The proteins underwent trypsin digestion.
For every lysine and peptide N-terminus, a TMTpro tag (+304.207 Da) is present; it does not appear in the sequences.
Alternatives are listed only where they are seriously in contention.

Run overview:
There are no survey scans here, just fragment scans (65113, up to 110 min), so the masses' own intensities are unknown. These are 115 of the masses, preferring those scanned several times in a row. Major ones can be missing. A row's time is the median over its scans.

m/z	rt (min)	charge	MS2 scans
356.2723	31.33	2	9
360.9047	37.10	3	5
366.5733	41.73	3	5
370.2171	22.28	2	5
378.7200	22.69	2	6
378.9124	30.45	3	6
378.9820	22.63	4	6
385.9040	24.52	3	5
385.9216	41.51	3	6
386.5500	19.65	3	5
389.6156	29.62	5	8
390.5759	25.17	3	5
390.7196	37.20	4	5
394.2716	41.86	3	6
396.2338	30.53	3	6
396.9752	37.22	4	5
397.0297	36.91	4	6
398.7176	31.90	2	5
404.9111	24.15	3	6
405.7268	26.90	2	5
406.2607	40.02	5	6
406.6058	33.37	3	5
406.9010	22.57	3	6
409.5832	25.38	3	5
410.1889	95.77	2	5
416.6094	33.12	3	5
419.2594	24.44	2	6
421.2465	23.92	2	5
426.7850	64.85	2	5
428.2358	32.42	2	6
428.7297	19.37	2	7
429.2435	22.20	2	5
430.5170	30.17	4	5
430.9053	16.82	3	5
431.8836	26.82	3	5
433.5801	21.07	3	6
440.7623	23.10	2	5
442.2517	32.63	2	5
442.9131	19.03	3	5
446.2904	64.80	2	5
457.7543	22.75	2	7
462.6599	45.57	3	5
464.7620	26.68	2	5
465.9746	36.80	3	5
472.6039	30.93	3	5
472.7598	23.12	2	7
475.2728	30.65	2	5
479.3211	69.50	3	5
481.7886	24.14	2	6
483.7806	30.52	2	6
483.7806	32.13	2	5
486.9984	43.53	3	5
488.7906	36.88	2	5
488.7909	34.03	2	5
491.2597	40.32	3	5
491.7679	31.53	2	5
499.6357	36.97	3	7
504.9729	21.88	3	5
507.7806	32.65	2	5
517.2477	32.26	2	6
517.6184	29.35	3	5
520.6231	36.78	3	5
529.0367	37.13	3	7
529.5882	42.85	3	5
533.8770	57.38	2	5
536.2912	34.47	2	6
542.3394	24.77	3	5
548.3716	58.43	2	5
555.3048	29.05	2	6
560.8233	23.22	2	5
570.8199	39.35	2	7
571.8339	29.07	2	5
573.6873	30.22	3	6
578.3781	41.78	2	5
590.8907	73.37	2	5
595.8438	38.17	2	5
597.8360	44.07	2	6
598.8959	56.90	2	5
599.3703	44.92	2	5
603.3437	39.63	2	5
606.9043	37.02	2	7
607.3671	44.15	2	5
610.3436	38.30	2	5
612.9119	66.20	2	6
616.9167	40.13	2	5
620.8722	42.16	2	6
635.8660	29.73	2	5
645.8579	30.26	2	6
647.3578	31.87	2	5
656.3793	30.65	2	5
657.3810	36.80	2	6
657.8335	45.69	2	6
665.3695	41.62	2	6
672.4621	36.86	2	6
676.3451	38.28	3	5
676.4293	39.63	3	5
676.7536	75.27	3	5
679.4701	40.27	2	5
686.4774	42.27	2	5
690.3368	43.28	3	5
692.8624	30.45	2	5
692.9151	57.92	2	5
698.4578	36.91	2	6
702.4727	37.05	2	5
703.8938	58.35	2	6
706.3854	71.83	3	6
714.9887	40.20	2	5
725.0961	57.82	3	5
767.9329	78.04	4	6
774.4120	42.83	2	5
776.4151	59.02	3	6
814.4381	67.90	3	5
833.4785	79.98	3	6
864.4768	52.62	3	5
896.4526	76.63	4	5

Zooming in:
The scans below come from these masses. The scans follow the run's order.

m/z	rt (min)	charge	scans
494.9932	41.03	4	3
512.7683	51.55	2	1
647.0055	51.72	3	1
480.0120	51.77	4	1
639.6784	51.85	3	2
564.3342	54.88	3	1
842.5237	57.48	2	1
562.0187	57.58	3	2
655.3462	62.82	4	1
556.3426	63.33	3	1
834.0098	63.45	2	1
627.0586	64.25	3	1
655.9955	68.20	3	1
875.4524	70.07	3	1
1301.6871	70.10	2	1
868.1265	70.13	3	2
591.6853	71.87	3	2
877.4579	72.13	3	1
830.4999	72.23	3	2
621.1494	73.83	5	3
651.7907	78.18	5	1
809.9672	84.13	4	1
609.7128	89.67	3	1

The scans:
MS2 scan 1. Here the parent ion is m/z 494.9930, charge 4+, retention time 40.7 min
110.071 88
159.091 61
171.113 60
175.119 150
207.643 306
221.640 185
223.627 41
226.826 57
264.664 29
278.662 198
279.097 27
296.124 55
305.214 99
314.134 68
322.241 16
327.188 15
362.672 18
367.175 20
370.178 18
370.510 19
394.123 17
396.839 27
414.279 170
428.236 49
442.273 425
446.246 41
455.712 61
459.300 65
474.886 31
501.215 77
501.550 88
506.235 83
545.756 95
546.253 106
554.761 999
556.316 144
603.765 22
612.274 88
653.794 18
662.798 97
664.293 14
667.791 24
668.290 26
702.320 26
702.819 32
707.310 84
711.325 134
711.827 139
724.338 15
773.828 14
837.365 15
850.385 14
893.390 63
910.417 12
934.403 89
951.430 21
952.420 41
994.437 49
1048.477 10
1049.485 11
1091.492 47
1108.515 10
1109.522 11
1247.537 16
Putative peptide: HNPTDPTWYDRDR
Reliability: 99%
Alternatives: none close
Ions assigned:
mz,ion
110.071,imm. H
159.091,imm. W
175.119,y1
221.640,b1 2+
223.627,y3 2+
278.662,b2 2+
279.097,int. YD
296.124,int. PTD-H2O
305.214,tag ion
314.134,int. PTD
327.188,b3 2+
362.672,y5 2+
370.178,y8 3+
370.510,y8 3+ 13C
414.279,a1
428.236,y3-H2O
442.273,b1
446.246,y3
455.712,y6 2+
506.235,y7 2+
545.756,y8-H2O 2+
546.253,y8-NH3 2+
554.761,y8 2+
556.316,b2
603.765,y9-NH3 2+
612.274,y9 2+
653.794,y10-H2O 2+
662.798,y10 2+
702.320,y11-H2O 2+
702.819,y11-NH3 2+
707.310,y5-NH3
711.325,y11 2+
711.827,y11 2+ 13C
724.338,y5
893.390,y6-NH3
910.417,y6
994.437,y7-NH3
1091.492,y8-NH3
1108.515,y8
1109.522,y8 13C

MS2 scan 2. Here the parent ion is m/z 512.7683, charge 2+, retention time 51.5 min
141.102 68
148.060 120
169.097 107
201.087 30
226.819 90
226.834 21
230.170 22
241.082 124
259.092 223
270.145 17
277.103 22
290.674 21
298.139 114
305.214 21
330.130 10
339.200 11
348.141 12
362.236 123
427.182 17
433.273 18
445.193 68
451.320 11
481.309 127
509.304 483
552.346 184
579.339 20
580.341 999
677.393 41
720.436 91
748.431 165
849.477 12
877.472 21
Putative peptide: GFAPAEE
Reliability: 99%
Alternatives: none close
Ions assigned:
mz,ion
141.102,int. AP-CO
148.060,y1
169.097,int. AP
201.087,int. AE
259.092,y2-H2O
277.103,y2
298.139,int. PAE
305.214,tag ion
330.130,y3-H2O
348.141,y3
362.236,b1
427.182,y4-H2O
445.193,y4
481.309,a2
509.304,b2
552.346,a3
580.341,b3
677.393,b4
720.436,a5
748.431,b5
849.477,a6
877.472,b6

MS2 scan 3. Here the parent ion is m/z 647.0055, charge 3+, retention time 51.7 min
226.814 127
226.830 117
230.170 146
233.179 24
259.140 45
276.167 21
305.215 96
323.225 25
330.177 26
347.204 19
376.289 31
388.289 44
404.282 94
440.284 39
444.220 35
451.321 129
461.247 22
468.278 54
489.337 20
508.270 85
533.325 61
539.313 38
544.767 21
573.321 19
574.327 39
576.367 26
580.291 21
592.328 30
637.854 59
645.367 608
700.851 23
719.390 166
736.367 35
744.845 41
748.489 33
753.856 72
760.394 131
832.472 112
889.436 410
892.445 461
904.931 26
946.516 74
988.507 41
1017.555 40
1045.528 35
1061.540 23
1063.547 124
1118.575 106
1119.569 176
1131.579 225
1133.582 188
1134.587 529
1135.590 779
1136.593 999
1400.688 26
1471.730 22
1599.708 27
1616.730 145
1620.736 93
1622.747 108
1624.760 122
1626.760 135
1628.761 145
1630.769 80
Putative peptide: unidentified

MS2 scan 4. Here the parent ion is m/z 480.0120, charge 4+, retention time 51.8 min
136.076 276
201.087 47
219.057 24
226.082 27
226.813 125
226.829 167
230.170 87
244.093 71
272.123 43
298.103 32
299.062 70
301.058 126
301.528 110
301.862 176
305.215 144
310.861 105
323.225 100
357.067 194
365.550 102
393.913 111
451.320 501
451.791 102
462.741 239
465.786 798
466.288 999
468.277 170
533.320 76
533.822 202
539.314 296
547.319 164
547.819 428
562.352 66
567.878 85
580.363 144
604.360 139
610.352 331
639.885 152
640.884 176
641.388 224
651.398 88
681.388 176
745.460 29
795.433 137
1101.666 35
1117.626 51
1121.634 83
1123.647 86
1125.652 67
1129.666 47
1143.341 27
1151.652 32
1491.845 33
Putative peptide: YAAANEAAAEAEK
Reliability: 99%
Alternatives: none close
Ions assigned:
mz,ion
136.076,imm. Y
272.123,int. EAA
305.215,tag ion
451.320,y1
468.277,b1
539.314,b2
562.352,y2-H2O
580.363,y2
610.352,b3
651.398,y3
681.388,b4
795.433,b5

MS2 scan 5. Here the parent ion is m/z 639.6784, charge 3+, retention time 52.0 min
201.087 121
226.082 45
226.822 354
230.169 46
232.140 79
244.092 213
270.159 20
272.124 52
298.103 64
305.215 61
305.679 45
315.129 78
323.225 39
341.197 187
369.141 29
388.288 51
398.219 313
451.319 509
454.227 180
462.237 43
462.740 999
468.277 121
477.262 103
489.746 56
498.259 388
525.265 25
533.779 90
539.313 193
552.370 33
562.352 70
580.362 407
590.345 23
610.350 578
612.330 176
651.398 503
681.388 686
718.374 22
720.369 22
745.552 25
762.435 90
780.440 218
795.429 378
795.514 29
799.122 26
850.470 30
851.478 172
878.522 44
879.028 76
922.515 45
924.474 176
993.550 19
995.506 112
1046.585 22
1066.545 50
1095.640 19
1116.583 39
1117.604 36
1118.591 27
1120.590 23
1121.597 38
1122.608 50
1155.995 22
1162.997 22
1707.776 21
The same neutral mass as scan 4, at another charge and at about the same time. Shared peaks include scan 4's b1, b2, b3, b4, b5, y1, y2 and y3.
Putative peptide: YAAANEAAAEAEK
Reliability: 99%
Alternatives: none close
Ions assigned:
mz,ion
201.087,int. EA
226.082,int. NE-H2O
244.092,int. NE
272.124,int. EAA
305.215,tag ion
315.129,int. ANE
451.319,y1
468.277,b1
539.313,b2
562.352,y2-H2O
580.362,y2
610.350,b3
651.398,y3
681.388,b4
762.435,y4-H2O
780.440,y4
795.429,b5
851.478,y5
922.515,y6
924.474,b6
993.550,y7
995.506,b7
1066.545,b8

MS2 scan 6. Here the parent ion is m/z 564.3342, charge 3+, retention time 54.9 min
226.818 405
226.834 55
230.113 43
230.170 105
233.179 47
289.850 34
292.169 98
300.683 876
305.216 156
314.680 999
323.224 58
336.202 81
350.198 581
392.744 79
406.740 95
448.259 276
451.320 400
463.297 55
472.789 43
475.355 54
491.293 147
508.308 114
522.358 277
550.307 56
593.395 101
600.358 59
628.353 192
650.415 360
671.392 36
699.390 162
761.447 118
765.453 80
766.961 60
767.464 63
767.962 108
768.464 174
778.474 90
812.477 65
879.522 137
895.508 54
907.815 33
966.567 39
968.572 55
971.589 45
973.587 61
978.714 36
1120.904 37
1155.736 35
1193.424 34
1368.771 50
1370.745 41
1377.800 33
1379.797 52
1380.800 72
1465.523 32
Putative peptide: WHALTQGAAK
Reliability: 99%
Alternatives: none close
Ions assigned:
mz,ion
230.113,int. TQ
305.216,tag ion
314.680,b2 2+
350.198,b3 2+
406.740,b4 2+
448.259,b5-H2O 2+
451.320,y1
463.297,a1
491.293,b1
522.358,y2
593.395,y3
600.358,a2
628.353,b2
650.415,y4
671.392,a3
699.390,b3
761.447,y5-NH3
778.474,y5
812.477,b4
879.522,y6
895.508,b5-H2O

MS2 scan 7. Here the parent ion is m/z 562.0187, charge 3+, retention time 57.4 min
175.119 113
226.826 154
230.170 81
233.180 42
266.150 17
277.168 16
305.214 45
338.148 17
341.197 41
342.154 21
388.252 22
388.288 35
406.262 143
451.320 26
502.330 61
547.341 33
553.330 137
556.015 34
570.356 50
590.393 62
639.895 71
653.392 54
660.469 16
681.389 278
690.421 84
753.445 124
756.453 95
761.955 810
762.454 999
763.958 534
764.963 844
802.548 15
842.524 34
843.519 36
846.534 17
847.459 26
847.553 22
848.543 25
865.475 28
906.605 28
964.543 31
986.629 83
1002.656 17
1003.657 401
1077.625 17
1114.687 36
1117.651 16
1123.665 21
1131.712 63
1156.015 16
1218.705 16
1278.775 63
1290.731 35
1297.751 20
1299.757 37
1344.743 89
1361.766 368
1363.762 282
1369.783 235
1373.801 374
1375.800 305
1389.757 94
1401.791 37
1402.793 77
Putative peptide: TFQPSVLKR
Reliability: 99%
Alternatives: none close
Ions assigned:
mz,ion
175.119,y1
305.214,tag ion
406.262,b1
502.330,y6 2+
553.330,b2
556.015,precursor-H2O 3+
590.393,y2-NH3
639.895,y8 2+
653.392,a3
681.389,b3
802.548,y4-NH3
842.524,precursor 2+
847.459,b5-H2O
865.475,b5
906.605,y5
964.543,b6
986.629,y6-NH3
1003.657,y6
1077.625,b7
1114.687,y7-NH3
1131.712,y7
1278.775,y8

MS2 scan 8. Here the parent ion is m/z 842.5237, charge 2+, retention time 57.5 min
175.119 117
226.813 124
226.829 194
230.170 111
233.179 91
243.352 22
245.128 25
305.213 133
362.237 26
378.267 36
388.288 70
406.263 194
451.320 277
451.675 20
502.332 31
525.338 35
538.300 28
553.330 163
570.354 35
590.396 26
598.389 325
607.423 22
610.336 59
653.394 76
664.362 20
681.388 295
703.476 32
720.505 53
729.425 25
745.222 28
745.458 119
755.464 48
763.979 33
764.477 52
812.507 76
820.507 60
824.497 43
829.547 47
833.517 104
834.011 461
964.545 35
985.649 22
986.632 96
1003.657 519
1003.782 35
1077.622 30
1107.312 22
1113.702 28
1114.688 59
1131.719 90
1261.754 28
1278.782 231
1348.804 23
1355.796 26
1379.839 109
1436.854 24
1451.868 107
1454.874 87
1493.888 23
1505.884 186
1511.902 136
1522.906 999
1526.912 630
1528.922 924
The same neutral mass as scan 7, in a different charge state and at about the same time. The peaks in common include that scan's b3, b6, b7, y1, y6, y6 2+, y7 and y8.
Putative peptide: TFQPSVLKR
Reliability: 99%
Alternatives: none close
Ions assigned:
mz,ion
175.119,y1
305.213,tag ion
378.267,a1
406.263,b1
502.332,y6 2+
525.338,a2
553.330,b2
590.396,y2-NH3
607.423,y2
653.394,a3
664.362,b3-NH3
681.388,b3
703.476,y3-NH3
720.505,y3
755.464,b8 2+
829.547,int. PSVLK
833.517,precursor-H2O 2+
834.011,precursor-NH3 2+
964.545,b6
985.649,y6-H2O
986.632,y6-NH3
1003.657,y6
1077.622,b7
1113.702,y7-H2O
1114.688,y7-NH3
1131.719,y7
1261.754,y8-NH3
1278.782,y8

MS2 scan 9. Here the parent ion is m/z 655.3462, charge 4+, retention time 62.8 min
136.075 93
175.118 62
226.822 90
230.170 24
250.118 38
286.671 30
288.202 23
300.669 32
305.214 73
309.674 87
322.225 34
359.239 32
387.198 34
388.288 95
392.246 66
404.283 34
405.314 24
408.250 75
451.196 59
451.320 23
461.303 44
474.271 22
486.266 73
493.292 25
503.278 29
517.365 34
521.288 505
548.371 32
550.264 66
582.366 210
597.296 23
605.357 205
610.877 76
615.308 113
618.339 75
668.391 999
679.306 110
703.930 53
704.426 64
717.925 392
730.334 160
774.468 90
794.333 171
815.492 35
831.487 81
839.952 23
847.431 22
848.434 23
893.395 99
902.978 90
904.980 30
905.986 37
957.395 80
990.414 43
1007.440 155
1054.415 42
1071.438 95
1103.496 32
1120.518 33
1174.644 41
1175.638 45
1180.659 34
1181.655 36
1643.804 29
Putative peptide: SEPIKGDVLNYDEVM[+15.9949]ER
Reliability: 99%
Alternatives: none close
Ions assigned:
mz,ion
136.075,imm. Y
175.118,y1
305.214,tag ion
387.198,y3-CH4SO
392.246,b1
451.196,y3
486.266,y4-CH4SO
493.292,a2
503.278,b2-H2O
521.288,b2
550.264,y4
582.366,b5 2+
605.357,int. KGD
610.877,b6 2+
615.308,y5-CH4SO
618.339,b3
668.391,b7 2+
679.306,y5
704.426,int. KGDV
717.925,b8 2+
730.334,y6-CH4SO
774.468,b9 2+
794.333,y6
815.492,int. PIKGD
831.487,b10 2+
893.395,y7-CH4SO
957.395,y7
1007.440,y8-CH4SO
1054.415,y8-NH3
1071.438,y8
1120.518,y9-CH4SO

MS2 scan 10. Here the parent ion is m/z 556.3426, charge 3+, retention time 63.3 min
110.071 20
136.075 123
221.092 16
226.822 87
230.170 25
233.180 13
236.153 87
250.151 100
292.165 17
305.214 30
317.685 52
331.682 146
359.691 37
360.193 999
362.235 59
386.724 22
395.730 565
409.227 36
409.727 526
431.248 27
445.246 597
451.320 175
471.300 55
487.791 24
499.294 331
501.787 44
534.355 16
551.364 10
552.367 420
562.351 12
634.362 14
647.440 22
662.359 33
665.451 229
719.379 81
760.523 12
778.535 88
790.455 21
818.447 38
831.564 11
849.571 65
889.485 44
Putative peptide: GHYGVALLTK
Reliability: 99%
Alternatives: none close
Ions assigned:
mz,ion
110.071,imm. H
136.075,imm. Y
221.092,int. YG
250.151,b2 2+
305.214,tag ion
331.682,b3 2+
360.193,b4 2+
362.235,b1
409.727,b5 2+
445.246,b6 2+
451.320,y1
471.300,a2
499.294,b2
501.787,b7 2+
534.355,y2-H2O
552.367,y2
634.362,a3
647.440,y3-H2O
662.359,b3
665.451,y3
719.379,b4
760.523,y4-H2O
778.535,y4
790.455,a5
818.447,b5
831.564,y5-H2O
849.571,y5
889.485,b6

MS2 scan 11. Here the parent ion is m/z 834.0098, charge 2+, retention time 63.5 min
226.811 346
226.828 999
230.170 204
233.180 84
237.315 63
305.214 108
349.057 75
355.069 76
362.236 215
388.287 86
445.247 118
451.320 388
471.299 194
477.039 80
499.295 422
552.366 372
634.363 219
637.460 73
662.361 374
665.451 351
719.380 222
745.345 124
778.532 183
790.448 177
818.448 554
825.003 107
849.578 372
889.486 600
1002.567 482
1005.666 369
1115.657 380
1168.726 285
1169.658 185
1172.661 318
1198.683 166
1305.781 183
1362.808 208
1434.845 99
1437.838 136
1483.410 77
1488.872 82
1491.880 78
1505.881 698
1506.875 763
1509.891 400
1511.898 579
The same neutral mass as scan 10, at another charge and at about the same time. The peaks in common include that scan's b5, b6, b6 2+, y1, y2, y3, y4 and y5.
Putative peptide: GHYGVALLTK
Reliability: 99%
Alternatives: none close
Ions assigned:
mz,ion
305.214,tag ion
362.236,b1
445.247,b6 2+
451.320,y1
471.299,a2
499.295,b2
552.366,y2
634.363,a3
662.361,b3
665.451,y3
719.380,b4
778.532,y4
790.448,a5
818.448,b5
825.003,precursor-H2O 2+
849.578,y5
889.486,b6
1002.567,b7
1005.666,y7
1115.657,b8
1168.726,y8
1198.683,b9-H2O
1305.781,y9

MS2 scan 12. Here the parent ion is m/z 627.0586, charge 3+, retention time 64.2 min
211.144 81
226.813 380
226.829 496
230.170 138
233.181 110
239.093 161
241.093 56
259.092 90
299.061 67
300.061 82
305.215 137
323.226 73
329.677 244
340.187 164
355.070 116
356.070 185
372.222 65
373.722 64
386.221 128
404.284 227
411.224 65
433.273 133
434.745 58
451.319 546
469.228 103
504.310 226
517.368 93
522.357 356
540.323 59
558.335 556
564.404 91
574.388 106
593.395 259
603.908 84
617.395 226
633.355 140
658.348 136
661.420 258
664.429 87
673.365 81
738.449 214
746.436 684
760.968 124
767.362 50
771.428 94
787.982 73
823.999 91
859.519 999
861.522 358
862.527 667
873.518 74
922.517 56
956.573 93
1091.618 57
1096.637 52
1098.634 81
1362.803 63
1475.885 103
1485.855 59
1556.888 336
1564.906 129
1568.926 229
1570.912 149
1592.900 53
Putative peptide: VLGLSKDQALAR
Reliability: 99%
Alternatives: none close
Ions assigned:
mz,ion
305.215,tag ion
404.284,b1
517.368,b2
558.335,y5
574.388,b3
603.908,b6 2+
661.420,b7 2+
673.365,y6
738.449,y11 2+
760.968,b9 2+
1362.803,y10
1475.885,y11

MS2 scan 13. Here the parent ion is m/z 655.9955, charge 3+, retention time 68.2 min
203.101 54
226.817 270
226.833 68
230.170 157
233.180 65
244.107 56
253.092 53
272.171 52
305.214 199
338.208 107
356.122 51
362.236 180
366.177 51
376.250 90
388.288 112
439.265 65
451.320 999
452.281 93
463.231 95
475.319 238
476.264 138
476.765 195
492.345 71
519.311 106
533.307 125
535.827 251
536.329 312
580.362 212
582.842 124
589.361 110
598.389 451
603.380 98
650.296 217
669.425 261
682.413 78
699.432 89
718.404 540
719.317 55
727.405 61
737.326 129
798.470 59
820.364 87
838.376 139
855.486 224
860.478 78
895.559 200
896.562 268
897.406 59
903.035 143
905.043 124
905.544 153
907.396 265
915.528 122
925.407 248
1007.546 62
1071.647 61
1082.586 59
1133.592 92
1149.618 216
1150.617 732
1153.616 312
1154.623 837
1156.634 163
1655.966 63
Putative peptide: DDDSTSWGEAFK
Reliability: 99%
Alternatives: none close
Ions assigned:
mz,ion
305.214,tag ion
451.320,y1
598.389,y2
650.296,b3
669.425,y3
719.317,b4-H2O
737.326,b4
798.470,y4
820.364,b5-H2O
838.376,b5
855.486,y5
907.396,b6-H2O
925.407,b6

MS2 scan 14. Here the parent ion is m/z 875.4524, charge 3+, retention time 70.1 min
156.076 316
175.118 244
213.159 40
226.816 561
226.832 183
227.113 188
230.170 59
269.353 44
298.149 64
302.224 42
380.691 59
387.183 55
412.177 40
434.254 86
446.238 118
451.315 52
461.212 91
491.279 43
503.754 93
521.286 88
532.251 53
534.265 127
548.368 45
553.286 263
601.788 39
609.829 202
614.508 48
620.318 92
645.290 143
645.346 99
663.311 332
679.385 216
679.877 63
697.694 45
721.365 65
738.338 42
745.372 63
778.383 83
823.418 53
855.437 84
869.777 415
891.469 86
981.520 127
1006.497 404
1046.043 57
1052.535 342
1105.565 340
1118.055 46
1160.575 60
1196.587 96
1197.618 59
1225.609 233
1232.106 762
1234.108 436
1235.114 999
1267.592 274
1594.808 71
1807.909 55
Putative peptide: SEPIKGDVLNYDEVMER + a sodium ion in place of a proton (+21.982 Da) (site open)
Reliability: 40%
Alternatives: none close
Ions assigned:
mz,ion
175.118,y1
521.286,b2
534.265,y4
663.311,y5
679.385,b7 2+
869.777,precursor-NH3 3+
981.520,b12 2+
1046.043,b13 2+
1052.535,y15 2+
1225.609,b16 2+
1267.592,y10

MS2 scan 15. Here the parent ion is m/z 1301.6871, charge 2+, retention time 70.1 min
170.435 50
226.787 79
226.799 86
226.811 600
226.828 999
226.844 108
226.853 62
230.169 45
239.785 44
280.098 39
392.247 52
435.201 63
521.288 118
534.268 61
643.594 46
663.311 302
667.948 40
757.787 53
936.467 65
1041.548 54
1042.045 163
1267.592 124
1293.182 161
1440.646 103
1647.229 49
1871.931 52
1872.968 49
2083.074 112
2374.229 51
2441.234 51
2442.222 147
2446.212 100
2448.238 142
Against scan 9, this peptide measures about 16.00 Da lighter. The peaks in common include that scan's b1 and b2. Moved by the same mass: that scan's y3 to 435.201, y4 to 534.268, y5 to 663.311.
Putative peptide: SEPIKGDVLNYDEVMER
Reliability: 90%
Alternatives: none close
Ions assigned:
mz,ion
392.247,b1
435.201,y3
521.288,b2
534.268,y4
663.311,y5
936.467,y13 2+
1041.548,y15 2+
1267.592,y10
1293.182,precursor-NH3 2+
1871.931,y13

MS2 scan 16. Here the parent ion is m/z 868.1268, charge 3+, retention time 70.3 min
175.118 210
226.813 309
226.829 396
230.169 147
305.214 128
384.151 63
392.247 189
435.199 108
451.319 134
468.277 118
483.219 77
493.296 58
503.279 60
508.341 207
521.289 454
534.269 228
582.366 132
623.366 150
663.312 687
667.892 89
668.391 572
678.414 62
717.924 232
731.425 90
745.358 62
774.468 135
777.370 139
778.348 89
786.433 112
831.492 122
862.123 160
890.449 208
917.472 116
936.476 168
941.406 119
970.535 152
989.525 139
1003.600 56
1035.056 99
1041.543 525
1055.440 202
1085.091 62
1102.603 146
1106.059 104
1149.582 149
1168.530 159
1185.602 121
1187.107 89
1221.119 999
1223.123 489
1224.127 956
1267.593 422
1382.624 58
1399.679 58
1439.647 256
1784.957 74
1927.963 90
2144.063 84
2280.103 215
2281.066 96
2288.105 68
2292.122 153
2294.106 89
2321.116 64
Same neutral mass as scan 15, at another charge and at about the same time. The peaks in common include scan 15's b1, b2, y3, y4, y5, y10, y13 2+ and y15 2+.
Putative peptide: SEPIKGDVLNYDEVMER
Reliability: 99%
Alternatives: none close
Ions assigned:
mz,ion
175.118,y1
305.214,tag ion
392.247,b1
435.199,y3
493.296,a2
503.279,b2-H2O
521.289,b2
534.269,y4
582.366,b5 2+
663.312,y5
668.391,b7 2+
717.924,b8 2+
731.425,b4
774.468,b9 2+
778.348,y6
831.492,b10 2+
862.123,precursor-H2O 3+
936.476,y13 2+
941.406,y7
970.535,b12 2+
1035.056,b13 2+
1041.543,y15 2+
1055.440,y8
1106.059,y16 2+
1168.530,y9
1267.593,y10
1382.624,y11
1439.647,y12

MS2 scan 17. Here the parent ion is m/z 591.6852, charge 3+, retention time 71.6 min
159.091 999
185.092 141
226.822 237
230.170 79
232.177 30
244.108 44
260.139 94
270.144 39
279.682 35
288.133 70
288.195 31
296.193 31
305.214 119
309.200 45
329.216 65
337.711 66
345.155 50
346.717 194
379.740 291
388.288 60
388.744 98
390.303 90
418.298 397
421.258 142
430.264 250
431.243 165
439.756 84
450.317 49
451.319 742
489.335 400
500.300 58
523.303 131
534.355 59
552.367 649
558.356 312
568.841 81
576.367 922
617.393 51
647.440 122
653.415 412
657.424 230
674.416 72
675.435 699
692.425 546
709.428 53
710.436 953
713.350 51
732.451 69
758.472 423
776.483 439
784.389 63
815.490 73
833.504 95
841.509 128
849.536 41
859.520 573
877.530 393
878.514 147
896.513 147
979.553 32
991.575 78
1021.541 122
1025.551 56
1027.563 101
Putative peptide: IASVTTWGTTK
Reliability: 99%
Alternatives: none close
Ions assigned:
mz,ion
159.091,imm. W
244.108,int. WG
260.139,int. TW-CO
288.133,int. TW
305.214,tag ion
345.155,int. TWG
346.717,y4-H2O 2+
390.303,a1
418.298,b1
439.756,y5-H2O 2+
451.319,y1
489.335,b2
534.355,y2-H2O
552.367,y2
558.356,b3-H2O
576.367,b3
647.440,a4
653.415,y3
657.424,b4-H2O
675.435,b4
692.425,y4-H2O
710.436,y4
758.472,b5-H2O
776.483,b5
849.536,a6
859.520,b6-H2O
877.530,b6
896.513,y5
979.553,y6-H2O

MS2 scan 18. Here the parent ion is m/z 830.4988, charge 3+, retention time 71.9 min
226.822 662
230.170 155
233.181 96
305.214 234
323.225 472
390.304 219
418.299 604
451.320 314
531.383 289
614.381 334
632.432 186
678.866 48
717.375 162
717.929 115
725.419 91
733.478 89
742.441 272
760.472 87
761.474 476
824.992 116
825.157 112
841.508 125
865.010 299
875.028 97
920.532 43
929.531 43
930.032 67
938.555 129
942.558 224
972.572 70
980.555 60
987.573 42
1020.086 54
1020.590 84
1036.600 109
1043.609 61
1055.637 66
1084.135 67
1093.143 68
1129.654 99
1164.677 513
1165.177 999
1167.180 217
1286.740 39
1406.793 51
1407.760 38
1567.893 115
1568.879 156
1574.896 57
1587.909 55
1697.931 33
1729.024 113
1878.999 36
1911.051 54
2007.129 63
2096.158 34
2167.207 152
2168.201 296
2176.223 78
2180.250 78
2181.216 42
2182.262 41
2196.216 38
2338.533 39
Putative peptide: no confident match

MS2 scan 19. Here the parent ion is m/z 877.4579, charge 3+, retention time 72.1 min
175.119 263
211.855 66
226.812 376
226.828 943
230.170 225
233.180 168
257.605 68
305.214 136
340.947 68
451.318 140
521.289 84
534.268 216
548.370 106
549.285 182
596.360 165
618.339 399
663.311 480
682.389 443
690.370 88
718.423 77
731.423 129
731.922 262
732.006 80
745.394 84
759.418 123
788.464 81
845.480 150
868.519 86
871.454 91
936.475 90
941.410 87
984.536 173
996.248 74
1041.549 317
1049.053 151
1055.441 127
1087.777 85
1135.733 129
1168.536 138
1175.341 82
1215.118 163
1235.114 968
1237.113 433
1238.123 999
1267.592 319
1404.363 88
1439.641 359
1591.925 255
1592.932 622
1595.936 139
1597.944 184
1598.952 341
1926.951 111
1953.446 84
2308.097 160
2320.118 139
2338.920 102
Against scan 15, the neutral mass is about 27.99 Da heavier. The peaks in common include scan 15's y4, y5, y10, y13 2+ and y15 2+. Moved by the same mass: that scan's b2 to 549.285.
Putative peptide: S[+27.9949]EPIKGDVLNYDEVMER
Reliability: 85%
Alternatives: none close
Ions assigned:
mz,ion
175.119,y1
305.214,tag ion
521.289,a2
534.268,y4
549.285,b2
596.360,b5 2+
618.339,a3
663.311,y5
682.389,b7 2+
731.423,a4
731.922,b8 2+
759.418,b4
788.464,b9 2+
845.480,b10 2+
871.454,precursor-H2O 3+
936.475,y13 2+
941.410,y7
984.536,b12 2+
1041.549,y15 2+
1049.053,b13 2+
1055.441,y8
1168.536,y9
1267.592,y10
1439.641,y12

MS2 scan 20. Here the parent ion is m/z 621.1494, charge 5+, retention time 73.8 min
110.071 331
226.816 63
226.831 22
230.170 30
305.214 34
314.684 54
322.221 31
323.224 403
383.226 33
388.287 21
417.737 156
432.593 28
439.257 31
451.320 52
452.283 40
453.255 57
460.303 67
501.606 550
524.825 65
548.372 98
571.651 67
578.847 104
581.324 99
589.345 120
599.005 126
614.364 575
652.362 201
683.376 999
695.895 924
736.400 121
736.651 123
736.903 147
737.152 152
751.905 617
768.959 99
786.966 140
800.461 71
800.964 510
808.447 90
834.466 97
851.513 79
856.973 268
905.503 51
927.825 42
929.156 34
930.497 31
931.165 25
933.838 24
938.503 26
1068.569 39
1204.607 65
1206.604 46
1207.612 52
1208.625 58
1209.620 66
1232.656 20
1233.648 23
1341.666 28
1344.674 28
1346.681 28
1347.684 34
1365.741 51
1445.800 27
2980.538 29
Putative peptide: none found

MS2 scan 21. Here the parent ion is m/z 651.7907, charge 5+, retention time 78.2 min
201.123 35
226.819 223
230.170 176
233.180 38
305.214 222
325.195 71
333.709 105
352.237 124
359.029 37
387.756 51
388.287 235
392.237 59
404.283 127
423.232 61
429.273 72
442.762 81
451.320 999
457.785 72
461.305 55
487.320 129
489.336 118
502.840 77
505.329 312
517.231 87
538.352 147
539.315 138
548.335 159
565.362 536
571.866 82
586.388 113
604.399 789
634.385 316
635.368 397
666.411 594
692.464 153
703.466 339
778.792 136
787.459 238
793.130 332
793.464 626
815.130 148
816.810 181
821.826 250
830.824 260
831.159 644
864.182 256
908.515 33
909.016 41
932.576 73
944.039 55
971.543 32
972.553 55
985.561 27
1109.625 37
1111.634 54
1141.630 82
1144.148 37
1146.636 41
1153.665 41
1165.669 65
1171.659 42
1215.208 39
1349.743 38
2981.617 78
Putative peptide: VTVVATGIGMDKRPEITLVTNK
Reliability: 90%
Alternatives: none close
Ions assigned:
mz,ion
201.123,int. TV
305.214,tag ion
325.195,y3-NH3 2+
333.709,y3 2+
404.283,b1
451.320,y1
487.320,b2-H2O
505.329,b2
548.335,y2-NH3
565.362,y2
586.388,b3-H2O
604.399,b3
666.411,y3
703.466,b4
793.130,b17 3+
793.464,b17 3+ 13C
830.824,b18 3+
831.159,b18 3+ 13C
932.576,b7
1153.665,y15-NH3 2+

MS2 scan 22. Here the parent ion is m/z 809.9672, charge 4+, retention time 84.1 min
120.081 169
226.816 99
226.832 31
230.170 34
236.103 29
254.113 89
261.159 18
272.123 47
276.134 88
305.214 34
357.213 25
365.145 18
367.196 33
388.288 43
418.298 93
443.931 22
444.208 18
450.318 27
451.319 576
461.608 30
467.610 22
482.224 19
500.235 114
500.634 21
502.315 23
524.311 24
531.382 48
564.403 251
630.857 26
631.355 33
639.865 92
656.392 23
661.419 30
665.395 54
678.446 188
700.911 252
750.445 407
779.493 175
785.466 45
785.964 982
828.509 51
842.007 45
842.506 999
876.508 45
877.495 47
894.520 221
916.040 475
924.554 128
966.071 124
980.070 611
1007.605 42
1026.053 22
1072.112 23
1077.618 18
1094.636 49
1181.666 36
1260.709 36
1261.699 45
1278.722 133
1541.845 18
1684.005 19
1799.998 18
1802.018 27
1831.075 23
Putative peptide: LISASARPQTAVALFQPSSLDTNLK
Reliability: 99%
Alternatives: none close
Ions assigned:
mz,ion
120.081,imm. F
254.113,int. PSS-H2O
261.159,int. LF
272.123,int. PSS
276.134,int. FQ
305.214,tag ion
418.298,b1
444.208,int. LDTN
451.319,y1
500.235,int. PSSLD
502.315,b7 2+
531.382,b2
564.403,y2
630.857,y9-H2O 2+
631.355,y9-NH3 2+
639.865,y9 2+
656.392,b10-H2O 2+
661.419,y3-NH3
665.395,b10 2+
678.446,y3
700.911,b11 2+
750.445,b12 2+
779.493,y4
785.964,b13 2+
842.506,b14 2+
876.508,y5-H2O
877.495,y5-NH3
894.520,y5
916.040,b15 2+
980.070,b16 2+
1007.605,y6
1072.112,b18 2+
1077.618,y7-NH3
1094.636,y7
1181.666,y8
1260.709,y9-H2O
1261.699,y9-NH3
1278.722,y9
1684.005,b14
1831.075,b15

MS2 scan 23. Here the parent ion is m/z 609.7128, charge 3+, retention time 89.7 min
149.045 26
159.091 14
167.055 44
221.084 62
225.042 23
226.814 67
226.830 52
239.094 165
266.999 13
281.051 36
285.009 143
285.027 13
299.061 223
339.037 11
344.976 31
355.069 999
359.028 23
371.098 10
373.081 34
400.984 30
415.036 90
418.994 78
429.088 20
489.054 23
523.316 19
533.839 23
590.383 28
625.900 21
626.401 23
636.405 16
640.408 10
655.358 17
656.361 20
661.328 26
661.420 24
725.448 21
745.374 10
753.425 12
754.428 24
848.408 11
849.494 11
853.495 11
Putative peptide: SKLELAAQVLF
Reliability: 75%
Alternatives: none close
Ions assigned:
mz,ion
533.839,b4 2+
590.383,b5 2+
625.900,b6 2+
626.401,b6 2+ 13C
661.420,b7 2+
725.448,b8 2+

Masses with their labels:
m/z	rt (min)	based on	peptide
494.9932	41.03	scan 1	HNPTDPTWYDRDR
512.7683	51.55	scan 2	GFAPAEE
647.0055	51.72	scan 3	unlabelled
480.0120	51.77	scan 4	YAAANEAAAEAEK
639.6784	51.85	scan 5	YAAANEAAAEAEK
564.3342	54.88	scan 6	WHALTQGAAK
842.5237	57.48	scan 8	TFQPSVLKR
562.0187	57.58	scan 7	TFQPSVLKR
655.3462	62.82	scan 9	SEPIKGDVLNYDEVM[+15.9949]ER
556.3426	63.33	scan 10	GHYGVALLTK
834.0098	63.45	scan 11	GHYGVALLTK
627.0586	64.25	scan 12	VLGLSKDQALAR
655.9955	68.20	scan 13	DDDSTSWGEAFK
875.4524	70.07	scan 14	SEPIKGDVLNYDEVMER + a sodium ion in place of a proton (+21.982 Da) (site open) (only a guess)
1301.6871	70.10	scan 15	SEPIKGDVLNYDEVMER
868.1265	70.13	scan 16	SEPIKGDVLNYDEVMER
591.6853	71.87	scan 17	IASVTTWGTTK
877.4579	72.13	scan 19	S[+27.9949]EPIKGDVLNYDEVMER
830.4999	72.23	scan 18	unlabelled
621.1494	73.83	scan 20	unlabelled
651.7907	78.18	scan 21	VTVVATGIGMDKRPEITLVTNK
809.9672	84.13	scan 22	LISASARPQTAVALFQPSSLDTNLK
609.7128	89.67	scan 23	SKLELAAQVLF (uncertain)